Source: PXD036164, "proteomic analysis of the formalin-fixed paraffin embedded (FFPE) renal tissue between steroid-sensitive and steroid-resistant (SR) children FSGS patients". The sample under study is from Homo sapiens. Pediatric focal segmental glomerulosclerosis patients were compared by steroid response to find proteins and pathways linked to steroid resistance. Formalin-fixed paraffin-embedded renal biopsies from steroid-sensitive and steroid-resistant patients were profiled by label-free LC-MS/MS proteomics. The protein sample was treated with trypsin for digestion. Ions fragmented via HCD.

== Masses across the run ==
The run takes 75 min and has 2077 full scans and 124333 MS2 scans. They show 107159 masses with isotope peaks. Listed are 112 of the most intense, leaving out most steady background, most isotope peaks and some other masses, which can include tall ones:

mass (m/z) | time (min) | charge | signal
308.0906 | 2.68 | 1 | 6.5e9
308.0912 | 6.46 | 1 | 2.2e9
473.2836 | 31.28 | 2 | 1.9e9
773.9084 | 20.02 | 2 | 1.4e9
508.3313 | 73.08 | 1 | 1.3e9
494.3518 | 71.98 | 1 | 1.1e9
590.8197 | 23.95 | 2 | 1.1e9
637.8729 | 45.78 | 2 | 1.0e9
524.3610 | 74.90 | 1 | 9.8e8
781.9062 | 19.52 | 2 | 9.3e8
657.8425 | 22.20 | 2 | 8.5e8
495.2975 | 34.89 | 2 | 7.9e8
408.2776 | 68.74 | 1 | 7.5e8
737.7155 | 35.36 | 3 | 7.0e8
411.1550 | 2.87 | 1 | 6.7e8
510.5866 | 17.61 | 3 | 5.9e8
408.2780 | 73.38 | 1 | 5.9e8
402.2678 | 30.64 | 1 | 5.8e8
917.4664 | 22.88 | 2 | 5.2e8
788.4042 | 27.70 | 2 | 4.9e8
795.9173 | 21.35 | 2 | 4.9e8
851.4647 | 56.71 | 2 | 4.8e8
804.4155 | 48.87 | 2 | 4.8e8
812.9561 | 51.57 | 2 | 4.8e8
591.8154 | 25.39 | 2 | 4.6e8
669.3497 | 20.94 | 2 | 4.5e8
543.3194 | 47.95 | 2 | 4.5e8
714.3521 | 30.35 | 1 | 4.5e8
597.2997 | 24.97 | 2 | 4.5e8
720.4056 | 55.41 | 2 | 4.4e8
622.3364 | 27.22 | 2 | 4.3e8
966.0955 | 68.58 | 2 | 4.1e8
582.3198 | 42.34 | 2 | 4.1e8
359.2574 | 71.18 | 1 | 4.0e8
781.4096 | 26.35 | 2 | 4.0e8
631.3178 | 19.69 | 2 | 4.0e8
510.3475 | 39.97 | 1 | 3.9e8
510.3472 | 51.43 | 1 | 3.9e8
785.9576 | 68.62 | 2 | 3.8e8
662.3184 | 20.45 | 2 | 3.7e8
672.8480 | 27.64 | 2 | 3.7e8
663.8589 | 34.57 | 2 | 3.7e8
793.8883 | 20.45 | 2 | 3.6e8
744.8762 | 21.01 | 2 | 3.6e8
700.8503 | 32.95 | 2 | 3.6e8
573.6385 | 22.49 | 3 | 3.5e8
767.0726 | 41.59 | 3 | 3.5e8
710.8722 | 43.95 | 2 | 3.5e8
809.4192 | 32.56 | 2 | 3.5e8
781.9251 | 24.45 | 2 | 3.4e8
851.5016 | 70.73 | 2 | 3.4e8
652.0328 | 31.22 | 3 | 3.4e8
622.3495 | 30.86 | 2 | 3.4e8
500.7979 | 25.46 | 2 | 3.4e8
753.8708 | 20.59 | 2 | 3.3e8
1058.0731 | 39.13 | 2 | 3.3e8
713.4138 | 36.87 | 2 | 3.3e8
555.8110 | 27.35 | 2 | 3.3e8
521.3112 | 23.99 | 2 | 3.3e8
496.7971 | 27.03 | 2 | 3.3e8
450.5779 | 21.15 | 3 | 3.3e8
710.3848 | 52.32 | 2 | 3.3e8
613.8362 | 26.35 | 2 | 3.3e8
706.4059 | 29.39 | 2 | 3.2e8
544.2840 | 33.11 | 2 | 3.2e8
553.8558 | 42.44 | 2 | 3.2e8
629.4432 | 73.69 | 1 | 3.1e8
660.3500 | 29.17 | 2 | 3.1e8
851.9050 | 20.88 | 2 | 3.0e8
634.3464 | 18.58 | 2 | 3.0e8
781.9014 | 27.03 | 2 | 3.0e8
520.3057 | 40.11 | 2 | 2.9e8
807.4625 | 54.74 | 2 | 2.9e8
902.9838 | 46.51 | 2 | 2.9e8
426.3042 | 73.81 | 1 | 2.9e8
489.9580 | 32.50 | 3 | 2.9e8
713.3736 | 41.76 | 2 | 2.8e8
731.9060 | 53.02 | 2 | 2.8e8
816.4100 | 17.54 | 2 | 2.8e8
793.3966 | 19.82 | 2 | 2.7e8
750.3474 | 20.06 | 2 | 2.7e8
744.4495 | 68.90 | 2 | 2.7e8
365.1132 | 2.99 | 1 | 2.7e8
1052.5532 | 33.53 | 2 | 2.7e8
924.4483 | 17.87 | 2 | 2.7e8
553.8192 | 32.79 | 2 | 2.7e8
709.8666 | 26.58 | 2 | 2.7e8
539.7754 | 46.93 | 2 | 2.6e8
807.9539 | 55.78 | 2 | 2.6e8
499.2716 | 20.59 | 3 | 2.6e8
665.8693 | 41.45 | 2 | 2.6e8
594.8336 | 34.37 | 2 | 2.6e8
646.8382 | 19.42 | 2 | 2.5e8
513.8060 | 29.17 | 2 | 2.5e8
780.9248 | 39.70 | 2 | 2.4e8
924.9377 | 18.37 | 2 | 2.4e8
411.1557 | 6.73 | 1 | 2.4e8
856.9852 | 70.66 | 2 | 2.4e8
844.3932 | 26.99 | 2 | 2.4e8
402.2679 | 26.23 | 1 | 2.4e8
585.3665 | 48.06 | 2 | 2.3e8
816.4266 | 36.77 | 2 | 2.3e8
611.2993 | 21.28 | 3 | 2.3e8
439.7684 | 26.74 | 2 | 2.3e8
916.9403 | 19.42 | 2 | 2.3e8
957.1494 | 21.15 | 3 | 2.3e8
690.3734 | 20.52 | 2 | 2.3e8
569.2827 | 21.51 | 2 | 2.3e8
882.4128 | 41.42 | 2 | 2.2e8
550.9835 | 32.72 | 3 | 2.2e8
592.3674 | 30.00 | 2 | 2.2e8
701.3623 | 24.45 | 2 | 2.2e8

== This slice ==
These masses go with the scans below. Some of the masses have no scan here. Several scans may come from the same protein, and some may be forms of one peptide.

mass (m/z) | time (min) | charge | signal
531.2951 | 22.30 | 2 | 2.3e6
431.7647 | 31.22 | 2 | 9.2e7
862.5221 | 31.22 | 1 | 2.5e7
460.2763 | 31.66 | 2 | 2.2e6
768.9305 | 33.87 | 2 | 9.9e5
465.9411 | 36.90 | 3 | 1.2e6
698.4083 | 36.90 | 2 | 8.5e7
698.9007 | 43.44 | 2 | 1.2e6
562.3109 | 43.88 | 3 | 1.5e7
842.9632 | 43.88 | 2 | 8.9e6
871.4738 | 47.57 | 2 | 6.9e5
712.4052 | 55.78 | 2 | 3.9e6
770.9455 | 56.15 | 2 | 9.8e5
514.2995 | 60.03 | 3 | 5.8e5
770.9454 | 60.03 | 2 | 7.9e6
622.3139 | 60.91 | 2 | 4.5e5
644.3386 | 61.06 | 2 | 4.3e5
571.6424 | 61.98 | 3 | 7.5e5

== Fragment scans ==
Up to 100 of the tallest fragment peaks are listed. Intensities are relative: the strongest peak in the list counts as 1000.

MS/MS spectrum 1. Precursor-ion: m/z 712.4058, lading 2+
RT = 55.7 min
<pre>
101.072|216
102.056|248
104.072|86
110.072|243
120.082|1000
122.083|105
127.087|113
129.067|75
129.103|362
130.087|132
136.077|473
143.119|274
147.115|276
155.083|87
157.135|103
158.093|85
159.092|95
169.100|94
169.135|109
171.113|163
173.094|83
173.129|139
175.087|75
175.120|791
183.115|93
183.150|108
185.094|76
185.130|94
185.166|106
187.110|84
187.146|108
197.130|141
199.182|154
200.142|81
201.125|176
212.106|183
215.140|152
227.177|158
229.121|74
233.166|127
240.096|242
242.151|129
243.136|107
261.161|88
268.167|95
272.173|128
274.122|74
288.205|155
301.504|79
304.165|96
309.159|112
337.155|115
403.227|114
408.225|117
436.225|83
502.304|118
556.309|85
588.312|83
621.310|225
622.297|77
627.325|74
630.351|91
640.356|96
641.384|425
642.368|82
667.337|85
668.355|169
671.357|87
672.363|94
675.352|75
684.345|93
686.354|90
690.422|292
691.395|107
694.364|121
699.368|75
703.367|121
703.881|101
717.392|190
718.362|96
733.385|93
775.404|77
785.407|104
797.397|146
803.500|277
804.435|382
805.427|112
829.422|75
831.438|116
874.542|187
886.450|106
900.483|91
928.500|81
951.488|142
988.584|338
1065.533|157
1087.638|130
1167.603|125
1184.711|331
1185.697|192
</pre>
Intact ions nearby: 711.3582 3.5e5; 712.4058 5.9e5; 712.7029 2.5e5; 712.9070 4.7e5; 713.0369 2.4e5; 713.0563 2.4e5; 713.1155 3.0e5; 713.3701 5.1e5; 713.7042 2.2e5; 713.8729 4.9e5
Likeliest peptide: (+27.99)-NPPVNAISTTLLR
Confidence in the match: 0.90
Matched peaks:
  158.093 y1-NH3
  175.120 y1
  212.106 a2
  240.096 b2
  288.205 y2
  309.159 a3
  337.155 b3
  408.225 a4
  436.225 b4
  621.310 b6
  641.384 y12 2+
  690.422 y6
  703.881 precursor-NH3 2+
  803.500 y7
  874.542 y8
  988.584 y9
  1087.638 y10
  1184.711 y11

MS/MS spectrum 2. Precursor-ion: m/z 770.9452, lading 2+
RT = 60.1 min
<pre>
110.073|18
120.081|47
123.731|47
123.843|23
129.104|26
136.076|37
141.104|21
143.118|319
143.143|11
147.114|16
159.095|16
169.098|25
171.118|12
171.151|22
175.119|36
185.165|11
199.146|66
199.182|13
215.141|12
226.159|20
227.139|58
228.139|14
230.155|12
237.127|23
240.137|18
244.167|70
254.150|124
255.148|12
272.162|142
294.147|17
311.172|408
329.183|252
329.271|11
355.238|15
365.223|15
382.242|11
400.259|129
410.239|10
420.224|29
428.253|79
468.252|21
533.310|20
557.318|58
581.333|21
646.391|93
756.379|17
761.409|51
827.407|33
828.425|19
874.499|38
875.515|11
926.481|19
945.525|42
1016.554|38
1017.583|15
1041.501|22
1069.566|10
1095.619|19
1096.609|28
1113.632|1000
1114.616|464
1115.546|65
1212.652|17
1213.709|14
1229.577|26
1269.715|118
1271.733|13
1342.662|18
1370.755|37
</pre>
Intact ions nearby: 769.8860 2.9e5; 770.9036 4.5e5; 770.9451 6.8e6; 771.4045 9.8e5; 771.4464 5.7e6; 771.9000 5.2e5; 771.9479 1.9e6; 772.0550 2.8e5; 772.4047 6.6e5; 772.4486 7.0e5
Likeliest peptide: (+57.02)-LTGVPAALDLITSGR
Confidence in the match: 0.85
Matched peaks:
  141.104 int(PA-CO)
  143.118 a1
  169.098 int(PA)
  175.119 y1
  215.141 int(IT)
  240.137 int(PAA)
  244.167 a2
  254.150 b2-H2O
  272.162 b2
  311.172 b3-H2O
  329.183 b3
  400.259 a4
  410.239 b4-H2O
  420.224 y4
  428.253 b4
  533.310 y5
  557.318 y11 2+
  581.333 int(PAALDL)
  646.391 y6
  761.409 y7
  874.499 y8
  945.525 y9
  1016.554 y10
  1095.619 y11-H2O
  1096.609 y11-NH3
  1113.632 y11
  1269.715 y13
  1370.755 y14

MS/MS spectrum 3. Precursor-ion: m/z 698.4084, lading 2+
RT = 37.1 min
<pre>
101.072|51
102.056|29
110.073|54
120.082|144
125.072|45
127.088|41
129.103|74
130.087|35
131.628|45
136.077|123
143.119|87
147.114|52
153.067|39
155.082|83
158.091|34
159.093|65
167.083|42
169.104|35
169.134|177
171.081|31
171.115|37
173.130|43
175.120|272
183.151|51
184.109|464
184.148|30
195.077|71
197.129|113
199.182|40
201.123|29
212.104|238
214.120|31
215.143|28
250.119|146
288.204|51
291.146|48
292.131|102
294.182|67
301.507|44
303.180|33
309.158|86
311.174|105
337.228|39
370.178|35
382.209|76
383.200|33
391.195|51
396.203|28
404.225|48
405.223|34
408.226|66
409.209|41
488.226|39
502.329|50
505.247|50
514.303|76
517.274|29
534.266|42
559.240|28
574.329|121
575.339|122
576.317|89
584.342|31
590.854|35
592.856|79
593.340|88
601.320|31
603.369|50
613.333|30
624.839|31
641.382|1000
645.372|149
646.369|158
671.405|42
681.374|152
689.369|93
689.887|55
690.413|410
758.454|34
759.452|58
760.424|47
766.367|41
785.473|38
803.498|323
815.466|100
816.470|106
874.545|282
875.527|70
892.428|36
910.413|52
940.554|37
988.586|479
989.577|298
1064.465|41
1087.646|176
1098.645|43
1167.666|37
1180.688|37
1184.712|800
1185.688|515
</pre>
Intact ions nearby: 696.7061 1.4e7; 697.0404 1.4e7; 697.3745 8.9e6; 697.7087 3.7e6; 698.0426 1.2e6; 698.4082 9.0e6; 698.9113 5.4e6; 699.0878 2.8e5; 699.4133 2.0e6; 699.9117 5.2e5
Against scan 1, this peptide measures about 27.99 Da lighter. The peaks in common include that scan's y2, y6, y7, y8, y9, y10, y11 and y12 2+. Moved by the same mass: scan 1's b2 to 212.104, b3 to 309.158, b4 to 408.226.
Likeliest peptide: NPPVNAISTTLLR
Confidence in the match: 0.99
Matched peaks:
  158.091 y1-NH3
  169.134 int(PV-CO)
  173.130 int(IS-CO)
  175.120 y1
  184.109 a2
  195.077 b2-NH3
  197.129 int(PV)
  201.123 int(IS)
  212.104 b2
  214.120 int(VN)
  288.204 y2
  291.146 b3-H2O
  292.131 b3-NH3
  294.182 int(PPV)
  309.158 b3
  311.174 int(PVN)
  382.209 int(PVNA)
  391.195 b4-NH3
  408.226 b4
  502.329 y4
  505.247 b5-NH3
  584.342 y11-NH3 2+
  592.856 y11 2+
  641.382 y12 2+
  689.369 b7-NH3
  689.887 precursor-NH3 2+
  690.413 y6
  785.473 y7-H2O
  803.498 y7
  874.545 y8
  988.586 y9
  1087.646 y10
  1167.666 y11-NH3
  1184.712 y11

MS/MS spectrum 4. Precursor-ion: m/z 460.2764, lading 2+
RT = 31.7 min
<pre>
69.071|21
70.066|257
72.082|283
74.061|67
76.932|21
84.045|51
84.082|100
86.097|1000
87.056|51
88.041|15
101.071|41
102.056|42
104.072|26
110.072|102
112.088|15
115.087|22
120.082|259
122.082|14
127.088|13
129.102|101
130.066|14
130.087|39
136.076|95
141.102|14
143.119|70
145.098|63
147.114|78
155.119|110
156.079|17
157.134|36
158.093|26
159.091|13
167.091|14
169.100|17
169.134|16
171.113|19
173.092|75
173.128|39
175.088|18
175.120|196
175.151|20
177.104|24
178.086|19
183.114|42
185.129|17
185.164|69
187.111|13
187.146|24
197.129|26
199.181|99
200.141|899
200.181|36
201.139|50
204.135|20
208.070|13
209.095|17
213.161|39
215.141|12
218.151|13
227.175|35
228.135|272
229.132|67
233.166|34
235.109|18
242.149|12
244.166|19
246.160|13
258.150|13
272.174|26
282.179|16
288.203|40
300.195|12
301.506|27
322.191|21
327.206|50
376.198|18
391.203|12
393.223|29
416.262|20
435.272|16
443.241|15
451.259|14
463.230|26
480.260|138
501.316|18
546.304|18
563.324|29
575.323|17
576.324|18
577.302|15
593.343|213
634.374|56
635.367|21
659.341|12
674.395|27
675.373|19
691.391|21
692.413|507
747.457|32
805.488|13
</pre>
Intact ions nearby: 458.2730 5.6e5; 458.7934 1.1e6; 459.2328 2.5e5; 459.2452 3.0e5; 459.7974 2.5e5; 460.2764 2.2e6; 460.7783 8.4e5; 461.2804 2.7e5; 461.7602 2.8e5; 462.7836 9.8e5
Likeliest peptide: (+57.02)-GIVISFAR
Confidence in the match: 0.85
Matched peaks:
  72.082 Imm-V
  86.097 Imm-L/I
  87.056 a1
  112.088 Imm-R-NH3
  120.082 Imm-F
  158.093 y1-NH3
  175.120 y1
  185.164 int(IV-CO)
  200.141 a2
  213.161 int(IV)
  228.135 b2
  229.132 y2-NH3
  235.109 int(SF)
  246.160 y2
  300.195 int(VIS)
  327.206 b3
  376.198 y3-NH3
  393.223 y3
  451.259 precursor-H2O 2+
  463.230 y4-NH3
  480.260 y4
  575.323 y5-H2O
  576.324 y5-NH3
  593.343 y5
  674.395 b6
  675.373 y6-NH3
  692.413 y6
  805.488 y7

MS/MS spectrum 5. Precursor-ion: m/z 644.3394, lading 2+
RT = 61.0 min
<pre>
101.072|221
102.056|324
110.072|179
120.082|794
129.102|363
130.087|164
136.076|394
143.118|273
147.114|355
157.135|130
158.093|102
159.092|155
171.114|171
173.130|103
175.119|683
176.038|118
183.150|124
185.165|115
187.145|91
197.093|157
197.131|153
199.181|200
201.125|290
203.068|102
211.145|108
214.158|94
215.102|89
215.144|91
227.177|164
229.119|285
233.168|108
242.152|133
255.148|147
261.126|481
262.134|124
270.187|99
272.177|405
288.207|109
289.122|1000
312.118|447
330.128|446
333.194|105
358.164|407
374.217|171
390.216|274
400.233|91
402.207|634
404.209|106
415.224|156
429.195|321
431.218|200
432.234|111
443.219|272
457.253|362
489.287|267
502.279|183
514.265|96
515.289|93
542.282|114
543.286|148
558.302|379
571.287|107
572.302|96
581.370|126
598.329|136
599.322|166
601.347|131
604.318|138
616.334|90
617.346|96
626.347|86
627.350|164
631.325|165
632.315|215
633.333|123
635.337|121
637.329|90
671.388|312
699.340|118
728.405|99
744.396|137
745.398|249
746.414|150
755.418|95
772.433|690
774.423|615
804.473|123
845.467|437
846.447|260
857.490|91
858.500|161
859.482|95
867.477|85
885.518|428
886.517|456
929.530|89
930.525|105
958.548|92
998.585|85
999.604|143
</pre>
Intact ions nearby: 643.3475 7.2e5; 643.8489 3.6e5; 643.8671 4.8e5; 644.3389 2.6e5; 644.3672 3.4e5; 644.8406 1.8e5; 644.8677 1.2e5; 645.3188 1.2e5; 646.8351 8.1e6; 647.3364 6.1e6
Likeliest peptide: (+27.99)-VSDLAGLDVGWK
Confidence in the match: 0.90
Matched peaks:
  129.102 y1-H2O
  130.087 y1-NH3
  147.114 y1
  159.092 Imm-W
  197.093 b2-H2O
  215.102 b2
  312.118 b3-H2O
  330.128 b3
  333.194 y2
  390.216 y3
  415.224 a4
  443.219 b4
  489.287 y4
  514.265 b5
  543.286 a6
  571.287 b6
  572.302 y11-NH3 2+
  604.318 y5
  635.337 precursor-H2O 2+
  774.423 y7
  845.467 y8
  958.548 y9

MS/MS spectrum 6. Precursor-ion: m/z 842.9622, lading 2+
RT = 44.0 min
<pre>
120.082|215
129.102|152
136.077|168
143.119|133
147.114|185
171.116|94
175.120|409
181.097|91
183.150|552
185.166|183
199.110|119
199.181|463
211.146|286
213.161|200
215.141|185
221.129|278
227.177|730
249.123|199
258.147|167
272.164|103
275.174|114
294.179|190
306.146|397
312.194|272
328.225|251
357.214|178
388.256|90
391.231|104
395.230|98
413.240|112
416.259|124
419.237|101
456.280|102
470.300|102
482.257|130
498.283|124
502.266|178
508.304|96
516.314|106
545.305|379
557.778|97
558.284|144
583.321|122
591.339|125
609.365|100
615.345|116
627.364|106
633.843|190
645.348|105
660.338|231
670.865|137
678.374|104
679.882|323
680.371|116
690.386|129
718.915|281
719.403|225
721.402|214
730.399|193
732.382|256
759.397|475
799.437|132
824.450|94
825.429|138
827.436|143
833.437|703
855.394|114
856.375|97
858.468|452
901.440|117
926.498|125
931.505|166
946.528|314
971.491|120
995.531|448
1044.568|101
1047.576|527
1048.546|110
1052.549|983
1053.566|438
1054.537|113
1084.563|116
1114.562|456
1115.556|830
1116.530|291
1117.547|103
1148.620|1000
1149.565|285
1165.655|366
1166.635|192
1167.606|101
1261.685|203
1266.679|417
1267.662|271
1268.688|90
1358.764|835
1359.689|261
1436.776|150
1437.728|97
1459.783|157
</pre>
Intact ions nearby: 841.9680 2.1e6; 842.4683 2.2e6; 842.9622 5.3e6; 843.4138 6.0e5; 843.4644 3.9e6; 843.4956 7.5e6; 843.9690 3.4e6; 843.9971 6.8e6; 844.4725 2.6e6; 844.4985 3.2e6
Likeliest peptide: TFGLTLGHVVDEIQR
Confidence in the match: 0.99
Matched peaks:
  120.082 Imm-F
  175.120 y1
  221.129 a2
  249.123 b2
  306.146 b3
  391.231 a4
  416.259 y3
  419.237 b4
  502.266 b5-H2O
  545.305 y4
  583.321 y10 2+
  615.345 b6-H2O
  633.843 y11 2+
  660.338 y5
  690.386 b7
  759.397 y6
  827.436 b8
  858.468 y7
  926.498 b9
  995.531 y8
  1052.549 y9
  1148.620 y10-NH3
  1165.655 y10
  1266.679 y11
  1436.776 y13
Likely also present: LLTPITTLTSEQIQK [z=2] - y1 147.114, b2 227.177, b3 328.225, y3 388.256, y4 516.314, y7 833.437

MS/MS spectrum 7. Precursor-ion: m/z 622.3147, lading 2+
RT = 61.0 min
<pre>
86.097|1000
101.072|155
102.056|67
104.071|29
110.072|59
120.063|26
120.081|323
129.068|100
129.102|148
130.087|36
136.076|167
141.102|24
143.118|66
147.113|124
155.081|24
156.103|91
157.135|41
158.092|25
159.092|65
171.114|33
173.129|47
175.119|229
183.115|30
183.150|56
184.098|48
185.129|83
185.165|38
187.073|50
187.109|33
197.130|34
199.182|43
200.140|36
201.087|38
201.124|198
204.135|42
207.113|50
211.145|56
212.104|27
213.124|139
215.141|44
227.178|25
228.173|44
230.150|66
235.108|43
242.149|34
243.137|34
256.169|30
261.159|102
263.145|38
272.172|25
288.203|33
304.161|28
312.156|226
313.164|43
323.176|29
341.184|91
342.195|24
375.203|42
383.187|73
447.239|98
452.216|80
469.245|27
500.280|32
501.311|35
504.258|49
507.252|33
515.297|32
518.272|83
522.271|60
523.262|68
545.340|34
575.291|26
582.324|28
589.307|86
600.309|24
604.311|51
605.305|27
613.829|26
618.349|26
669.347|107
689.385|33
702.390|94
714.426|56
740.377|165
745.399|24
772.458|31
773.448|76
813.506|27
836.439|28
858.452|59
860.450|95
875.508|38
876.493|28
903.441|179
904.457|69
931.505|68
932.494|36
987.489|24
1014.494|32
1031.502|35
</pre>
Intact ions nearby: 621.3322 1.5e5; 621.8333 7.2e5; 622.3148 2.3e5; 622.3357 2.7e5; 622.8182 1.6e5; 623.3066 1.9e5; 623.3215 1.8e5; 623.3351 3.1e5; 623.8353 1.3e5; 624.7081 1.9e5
Likeliest peptide: (+27.99)-ALQYAFFAER
Confidence in the match: 0.85
Matched peaks:
  86.097 Imm-L/I
  101.072 Imm-Q
  102.056 Imm-E
  120.081 Imm-F
  136.076 Imm-Y
  158.092 y1-NH3
  175.119 y1
  185.129 a2
  201.087 int(AE)
  207.113 int(YA-CO)
  213.124 b2
  235.108 int(YA)
  304.161 y2
  323.176 b3-H2O
  341.184 b3
  375.203 y3
  452.216 y7 2+
  504.258 y4-H2O
  507.252 y8-H2O 2+
  522.271 y4
  575.291 b5
  669.347 y5
  740.377 y6
  903.441 y7
  1014.494 y8-NH3
  1031.502 y8

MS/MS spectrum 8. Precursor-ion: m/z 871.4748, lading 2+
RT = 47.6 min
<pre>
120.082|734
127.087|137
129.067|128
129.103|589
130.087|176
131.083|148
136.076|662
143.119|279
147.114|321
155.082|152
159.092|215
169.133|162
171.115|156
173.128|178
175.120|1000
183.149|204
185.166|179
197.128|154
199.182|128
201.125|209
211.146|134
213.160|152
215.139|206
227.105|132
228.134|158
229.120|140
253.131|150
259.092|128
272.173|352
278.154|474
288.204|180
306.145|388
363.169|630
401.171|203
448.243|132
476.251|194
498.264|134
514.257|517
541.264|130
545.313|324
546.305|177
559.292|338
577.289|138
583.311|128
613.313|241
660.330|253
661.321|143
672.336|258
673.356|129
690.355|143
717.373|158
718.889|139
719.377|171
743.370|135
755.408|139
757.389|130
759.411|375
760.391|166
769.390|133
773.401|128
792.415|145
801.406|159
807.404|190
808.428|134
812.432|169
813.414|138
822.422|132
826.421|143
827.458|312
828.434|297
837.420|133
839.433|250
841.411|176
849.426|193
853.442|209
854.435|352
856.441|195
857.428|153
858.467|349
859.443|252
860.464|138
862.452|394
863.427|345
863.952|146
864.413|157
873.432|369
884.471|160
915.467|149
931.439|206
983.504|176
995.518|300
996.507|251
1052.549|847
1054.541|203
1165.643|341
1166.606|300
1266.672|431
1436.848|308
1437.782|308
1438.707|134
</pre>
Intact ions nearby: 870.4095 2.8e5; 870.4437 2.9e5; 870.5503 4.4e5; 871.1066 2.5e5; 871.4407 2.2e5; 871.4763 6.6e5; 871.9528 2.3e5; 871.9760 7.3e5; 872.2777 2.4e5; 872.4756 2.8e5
Against scan 6, the neutral mass is about 57.03 Da heavier. Recurring here: scan 6's y5, y6, y7, y8, y9, y10, y10 2+ and y11. Moved by the same mass: scan 6's b2 to 306.145, b3 to 363.169, b4 to 476.251, b8 to 884.471.
Likeliest peptide: (+57.02)-TFGLTLGHVVDEIQR
Confidence in the match: 0.70
Matched peaks:
  120.082 Imm-F
  131.083 a1
  175.120 y1
  278.154 a2
  306.145 b2
  363.169 b3
  476.251 b4
  498.264 y8 2+
  545.313 y4
  559.292 b5-H2O
  577.289 b5
  583.311 y10 2+
  660.330 y5
  718.889 y13 2+
  759.411 y6
  792.415 y14 2+
  858.467 y7
  862.452 precursor-H2O 2+
  884.471 b8
  995.518 y8
  1052.549 y9
  1165.643 y10
  1266.672 y11

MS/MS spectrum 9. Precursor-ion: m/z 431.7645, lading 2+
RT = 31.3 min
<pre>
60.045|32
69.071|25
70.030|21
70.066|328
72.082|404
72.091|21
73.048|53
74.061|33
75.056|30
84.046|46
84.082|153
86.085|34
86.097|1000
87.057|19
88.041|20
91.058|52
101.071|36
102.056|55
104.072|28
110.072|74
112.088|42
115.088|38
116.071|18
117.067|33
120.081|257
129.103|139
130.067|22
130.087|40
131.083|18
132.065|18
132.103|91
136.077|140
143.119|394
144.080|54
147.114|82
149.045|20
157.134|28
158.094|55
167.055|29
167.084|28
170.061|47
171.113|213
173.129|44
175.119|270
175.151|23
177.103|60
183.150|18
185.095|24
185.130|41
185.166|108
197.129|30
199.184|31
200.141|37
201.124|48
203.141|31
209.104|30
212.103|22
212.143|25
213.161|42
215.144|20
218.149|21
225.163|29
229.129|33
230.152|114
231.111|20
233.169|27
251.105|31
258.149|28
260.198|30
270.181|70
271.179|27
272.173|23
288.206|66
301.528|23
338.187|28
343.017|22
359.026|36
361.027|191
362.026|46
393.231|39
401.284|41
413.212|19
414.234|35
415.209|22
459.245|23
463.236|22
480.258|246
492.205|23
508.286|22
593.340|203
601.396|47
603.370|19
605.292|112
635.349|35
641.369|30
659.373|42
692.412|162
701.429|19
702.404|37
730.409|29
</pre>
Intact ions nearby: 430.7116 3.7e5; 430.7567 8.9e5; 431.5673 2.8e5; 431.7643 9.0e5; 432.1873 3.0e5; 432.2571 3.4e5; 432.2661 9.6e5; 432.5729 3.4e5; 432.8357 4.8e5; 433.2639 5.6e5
Against scan 4, the neutral mass is about 57.02 Da lighter. Shared peaks include scan 4's y1, y4, y5 and y6. Shifted by that mass: scan 4's b2 to 171.113, b3 to 270.181.
Likeliest peptide: GIVISFAR
Confidence in the match: 0.98
Matched peaks:
  60.045 Imm-S
  72.082 Imm-V
  86.097 Imm-L/I
  112.088 Imm-R-NH3
  120.081 Imm-F
  143.119 a2
  158.094 y1-NH3
  171.113 b2
  173.129 int(IS-CO)
  175.119 y1
  185.166 int(IV-CO)
  201.124 int(IS)
  213.161 int(IV)
  229.129 y2-NH3
  270.181 b3
  463.236 y4-NH3
  480.258 y4
  593.340 y5
  692.412 y6

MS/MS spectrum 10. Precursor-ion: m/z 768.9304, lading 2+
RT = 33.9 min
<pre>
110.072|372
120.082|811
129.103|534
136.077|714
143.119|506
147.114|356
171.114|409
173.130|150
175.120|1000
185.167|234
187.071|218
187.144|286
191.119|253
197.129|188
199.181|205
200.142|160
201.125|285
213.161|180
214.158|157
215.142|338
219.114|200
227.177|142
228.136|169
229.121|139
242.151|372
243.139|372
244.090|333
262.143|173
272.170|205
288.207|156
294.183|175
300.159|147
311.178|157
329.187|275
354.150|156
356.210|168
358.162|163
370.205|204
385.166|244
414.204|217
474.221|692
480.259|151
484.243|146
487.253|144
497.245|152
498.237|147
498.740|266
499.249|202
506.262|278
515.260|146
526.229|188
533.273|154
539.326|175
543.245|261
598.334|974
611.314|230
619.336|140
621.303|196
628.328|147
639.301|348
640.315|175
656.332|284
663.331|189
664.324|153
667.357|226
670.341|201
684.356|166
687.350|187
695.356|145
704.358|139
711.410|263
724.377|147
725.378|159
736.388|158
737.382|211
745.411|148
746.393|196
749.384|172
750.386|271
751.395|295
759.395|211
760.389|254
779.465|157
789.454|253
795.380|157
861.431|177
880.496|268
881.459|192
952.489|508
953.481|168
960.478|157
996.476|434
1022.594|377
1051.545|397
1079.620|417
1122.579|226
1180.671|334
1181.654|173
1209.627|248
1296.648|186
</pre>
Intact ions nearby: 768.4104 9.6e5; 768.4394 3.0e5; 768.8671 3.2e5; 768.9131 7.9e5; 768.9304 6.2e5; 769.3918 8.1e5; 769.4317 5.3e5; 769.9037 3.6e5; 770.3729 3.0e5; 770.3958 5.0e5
Likeliest peptide: GQ(+0.98)GLTGPTLLPGTPAR
Confidence in the match: 0.98
Matched peaks:
  175.120 y1
  187.071 b2
  244.090 b3
  484.243 y5-NH3
  497.245 b6-H2O
  598.334 y6
  711.410 y7
  1022.594 y10
  1079.620 y11
  1180.671 y12

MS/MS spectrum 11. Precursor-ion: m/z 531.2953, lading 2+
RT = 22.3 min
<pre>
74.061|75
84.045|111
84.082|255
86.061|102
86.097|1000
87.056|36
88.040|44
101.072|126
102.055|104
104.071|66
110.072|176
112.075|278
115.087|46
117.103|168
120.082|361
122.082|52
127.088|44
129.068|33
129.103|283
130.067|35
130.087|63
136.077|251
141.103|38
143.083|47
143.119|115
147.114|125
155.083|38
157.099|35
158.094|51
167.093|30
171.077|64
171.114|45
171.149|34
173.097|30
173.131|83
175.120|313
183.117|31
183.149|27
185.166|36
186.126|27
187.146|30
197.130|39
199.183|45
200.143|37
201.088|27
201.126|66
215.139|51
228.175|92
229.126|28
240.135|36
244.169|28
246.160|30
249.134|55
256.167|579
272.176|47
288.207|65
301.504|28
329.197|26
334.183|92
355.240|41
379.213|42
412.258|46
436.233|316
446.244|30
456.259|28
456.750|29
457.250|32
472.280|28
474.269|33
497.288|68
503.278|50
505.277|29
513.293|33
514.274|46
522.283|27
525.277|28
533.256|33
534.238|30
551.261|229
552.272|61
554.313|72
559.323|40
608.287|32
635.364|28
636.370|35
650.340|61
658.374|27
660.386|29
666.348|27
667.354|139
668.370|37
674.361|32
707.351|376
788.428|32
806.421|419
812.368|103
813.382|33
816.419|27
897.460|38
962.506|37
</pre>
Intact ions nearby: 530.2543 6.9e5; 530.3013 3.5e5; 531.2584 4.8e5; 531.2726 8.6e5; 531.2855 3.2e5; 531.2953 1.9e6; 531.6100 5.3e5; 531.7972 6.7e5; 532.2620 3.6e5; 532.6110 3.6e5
Likeliest peptide: VGVVGLGTM(+15.99)GR
Confidence in the match: 0.95
Matched peaks:
  74.061 Imm-T
  86.097 Imm-L/I
  129.103 a2
  157.099 b2
  158.094 y1-NH3
  175.120 y1
  228.175 a3
  256.167 b3
  355.240 b4
  412.258 b5
  522.283 precursor-H2O 2+
  650.340 y6
  707.351 y7
  788.428 y8-H2O
  806.421 y8
  962.506 y10

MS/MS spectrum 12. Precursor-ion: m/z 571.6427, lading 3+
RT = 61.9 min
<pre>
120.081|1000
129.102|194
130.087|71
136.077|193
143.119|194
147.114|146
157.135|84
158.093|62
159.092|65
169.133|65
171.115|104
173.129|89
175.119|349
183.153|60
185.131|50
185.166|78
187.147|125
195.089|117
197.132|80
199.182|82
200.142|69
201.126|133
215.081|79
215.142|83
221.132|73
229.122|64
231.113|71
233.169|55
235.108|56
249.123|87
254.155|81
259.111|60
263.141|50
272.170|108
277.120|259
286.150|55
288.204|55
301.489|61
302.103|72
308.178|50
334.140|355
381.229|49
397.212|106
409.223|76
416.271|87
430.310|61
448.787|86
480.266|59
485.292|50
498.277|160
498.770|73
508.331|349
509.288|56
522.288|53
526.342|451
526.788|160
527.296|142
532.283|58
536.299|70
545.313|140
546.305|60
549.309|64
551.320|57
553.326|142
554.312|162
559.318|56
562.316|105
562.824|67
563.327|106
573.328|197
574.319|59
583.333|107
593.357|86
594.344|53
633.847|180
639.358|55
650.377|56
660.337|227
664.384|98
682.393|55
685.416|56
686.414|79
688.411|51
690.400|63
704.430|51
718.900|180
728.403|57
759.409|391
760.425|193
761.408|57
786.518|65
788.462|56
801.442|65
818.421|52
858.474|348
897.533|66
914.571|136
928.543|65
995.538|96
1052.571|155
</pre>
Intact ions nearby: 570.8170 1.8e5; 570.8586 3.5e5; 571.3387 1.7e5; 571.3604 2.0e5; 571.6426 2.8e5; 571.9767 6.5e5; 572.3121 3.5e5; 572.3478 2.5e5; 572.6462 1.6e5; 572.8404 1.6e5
Relative to scan 6, this peptide measures about 28.00 Da heavier. Recurring here: scan 6's y4, y5, y6, y7, y8, y9, y10 2+ and y11 2+. Moved by the same mass: scan 6's b2 to 277.120, b3 to 334.140.
Likeliest peptide: (+27.99)-TFGLTLGHVVDEIQR
Confidence in the match: 0.80
Matched peaks:
  120.081 Imm-F
  158.093 y1-NH3
  175.119 y1
  249.123 a2
  259.111 b2-H2O
  277.120 b2
  286.150 y2-NH3
  334.140 b3
  409.223 int(TLGH)
  416.271 y3
  498.277 y8 2+
  526.788 y9 2+
  527.296 b10 2+
  545.313 y4
  574.319 y10-H2O 2+
  583.333 y10 2+
  633.847 y11 2+
  660.337 y5
  690.400 y12 2+
  718.900 y13 2+
  759.409 y6
  858.474 y7
  995.538 y8
  1052.571 y9

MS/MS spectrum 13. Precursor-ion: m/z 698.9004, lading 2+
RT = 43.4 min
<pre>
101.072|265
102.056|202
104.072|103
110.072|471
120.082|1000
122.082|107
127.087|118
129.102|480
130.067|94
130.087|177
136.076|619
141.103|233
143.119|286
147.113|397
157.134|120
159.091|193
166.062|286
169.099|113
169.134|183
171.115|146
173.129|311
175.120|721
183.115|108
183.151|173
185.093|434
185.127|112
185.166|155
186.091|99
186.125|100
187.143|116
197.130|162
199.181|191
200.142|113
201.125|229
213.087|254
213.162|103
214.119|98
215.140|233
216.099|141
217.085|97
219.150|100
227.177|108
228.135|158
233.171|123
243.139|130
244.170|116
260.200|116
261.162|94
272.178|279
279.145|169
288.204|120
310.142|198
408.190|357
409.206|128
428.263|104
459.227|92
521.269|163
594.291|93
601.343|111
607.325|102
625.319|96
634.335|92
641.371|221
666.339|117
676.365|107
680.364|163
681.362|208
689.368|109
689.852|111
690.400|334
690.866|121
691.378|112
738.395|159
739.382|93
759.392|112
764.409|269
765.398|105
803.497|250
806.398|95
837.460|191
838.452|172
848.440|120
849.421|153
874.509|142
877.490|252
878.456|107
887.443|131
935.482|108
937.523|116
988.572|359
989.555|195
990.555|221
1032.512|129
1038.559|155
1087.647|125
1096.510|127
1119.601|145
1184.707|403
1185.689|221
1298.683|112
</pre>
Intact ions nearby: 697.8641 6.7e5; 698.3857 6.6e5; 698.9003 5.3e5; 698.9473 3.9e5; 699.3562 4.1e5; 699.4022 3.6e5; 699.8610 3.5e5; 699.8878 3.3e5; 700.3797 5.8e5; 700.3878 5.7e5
Against scan 3, the neutral mass is about 0.98 Da heavier. Shared peaks include scan 3's y1, y2, y7, y9, y10, y11 and y12 2+. Shifted by that mass: scan 3's b2 to 213.087, b3 to 310.142, b4 to 409.206.
Likeliest peptide: N(+0.98)PPVNAISTTLLR
Confidence in the match: 0.98
Matched peaks:
  175.120 y1
  185.093 a2
  213.087 b2
  288.204 y2
  310.142 b3
  409.206 b4
  594.291 b6
  641.371 y12 2+
  689.368 b7-H2O
  803.497 y7
  988.572 y9
  1087.647 y10
  1184.707 y11

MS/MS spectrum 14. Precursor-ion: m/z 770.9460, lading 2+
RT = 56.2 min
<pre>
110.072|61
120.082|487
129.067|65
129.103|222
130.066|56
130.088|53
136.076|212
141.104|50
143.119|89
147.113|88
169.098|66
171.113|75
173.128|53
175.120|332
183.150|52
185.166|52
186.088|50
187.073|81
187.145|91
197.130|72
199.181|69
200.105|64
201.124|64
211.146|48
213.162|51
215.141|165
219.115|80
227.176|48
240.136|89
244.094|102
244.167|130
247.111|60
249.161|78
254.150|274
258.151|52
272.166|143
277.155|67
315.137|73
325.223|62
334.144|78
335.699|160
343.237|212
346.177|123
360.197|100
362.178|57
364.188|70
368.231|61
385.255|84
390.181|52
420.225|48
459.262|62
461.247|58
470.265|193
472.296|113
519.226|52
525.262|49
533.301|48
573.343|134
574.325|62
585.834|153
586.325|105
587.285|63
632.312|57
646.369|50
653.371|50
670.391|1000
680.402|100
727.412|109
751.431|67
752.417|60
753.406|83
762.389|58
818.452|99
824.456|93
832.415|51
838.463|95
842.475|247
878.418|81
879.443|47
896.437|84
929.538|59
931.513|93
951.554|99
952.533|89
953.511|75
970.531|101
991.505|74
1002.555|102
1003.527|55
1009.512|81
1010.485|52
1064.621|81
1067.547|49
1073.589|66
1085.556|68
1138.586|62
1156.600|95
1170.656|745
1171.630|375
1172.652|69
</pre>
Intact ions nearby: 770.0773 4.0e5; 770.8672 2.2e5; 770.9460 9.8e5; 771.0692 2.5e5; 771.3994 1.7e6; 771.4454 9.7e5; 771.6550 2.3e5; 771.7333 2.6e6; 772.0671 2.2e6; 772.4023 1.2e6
Same precursor as scan 2, but 4 min earlier. A modification may sit on another residue here, which would move the fragments between the two sites. The peaks in common include scan 2's y1, y4 and y5.
Likeliest peptide: LTGVPAALD(+57.02)LITSGR
Confidence in the match: 0.70
Matched peaks:
  175.120 y1
  187.145 a2
  197.130 b2-H2O
  215.141 b2
  240.136 int(PAA)
  244.167 a3
  254.150 b3-H2O
  272.166 b3
  420.225 y4
  470.265 int(ALD(+57.02)L)
  533.301 y5
  585.834 y11 2+
  818.452 y7
  931.513 y8
  1002.555 y9
  1073.589 y10
  1170.656 y11

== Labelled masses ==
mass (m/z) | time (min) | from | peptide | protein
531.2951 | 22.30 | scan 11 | VGVVGLGTM(+15.99)GR | EHHADH
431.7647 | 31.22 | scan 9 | GIVISFAR | EHHADH
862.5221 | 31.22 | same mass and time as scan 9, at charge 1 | GIVISFAR | EHHADH
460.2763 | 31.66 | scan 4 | (+57.02)-GIVISFAR | EHHADH
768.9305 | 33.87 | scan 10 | GQ(+0.98)GLTGPTLLPGTPAR | EHHADH
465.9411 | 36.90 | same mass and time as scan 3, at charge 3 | NPPVNAISTTLLR | EHHADH
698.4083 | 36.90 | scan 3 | NPPVNAISTTLLR | EHHADH
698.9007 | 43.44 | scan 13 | N(+0.98)PPVNAISTTLLR | EHHADH
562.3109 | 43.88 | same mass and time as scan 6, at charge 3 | TFGLTLGHVVDEIQR | EHHADH
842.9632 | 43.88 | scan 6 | TFGLTLGHVVDEIQR | EHHADH
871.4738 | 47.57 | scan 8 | (+57.02)-TFGLTLGHVVDEIQR (uncertain) | EHHADH, if the peptide is right
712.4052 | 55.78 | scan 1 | (+27.99)-NPPVNAISTTLLR | EHHADH
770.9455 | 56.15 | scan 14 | LTGVPAALD(+57.02)LITSGR (uncertain) | EHHADH, if the peptide is right
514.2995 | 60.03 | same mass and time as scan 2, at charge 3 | (+57.02)-LTGVPAALDLITSGR | EHHADH
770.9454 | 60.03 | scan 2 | (+57.02)-LTGVPAALDLITSGR | EHHADH
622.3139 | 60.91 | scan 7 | (+27.99)-ALQYAFFAER | EHHADH
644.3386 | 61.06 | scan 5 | (+27.99)-VSDLAGLDVGWK | EHHADH
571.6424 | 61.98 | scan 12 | (+27.99)-TFGLTLGHVVDEIQR (uncertain) | EHHADH, if the peptide is right

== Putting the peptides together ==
- Scans 1, 2, 3, 4, 5, 6, 7, 9, 10, 11 and 13: 8 peptides of Peroxisomal bifunctional enzyme (EHHADH, Q08426). These scans cover residues 18-30, 71-85, 142-156, 267-276, 300-318, 521-532 and 536-551 of its 723 residues. Scans 8, 12 and 14 may belong here too.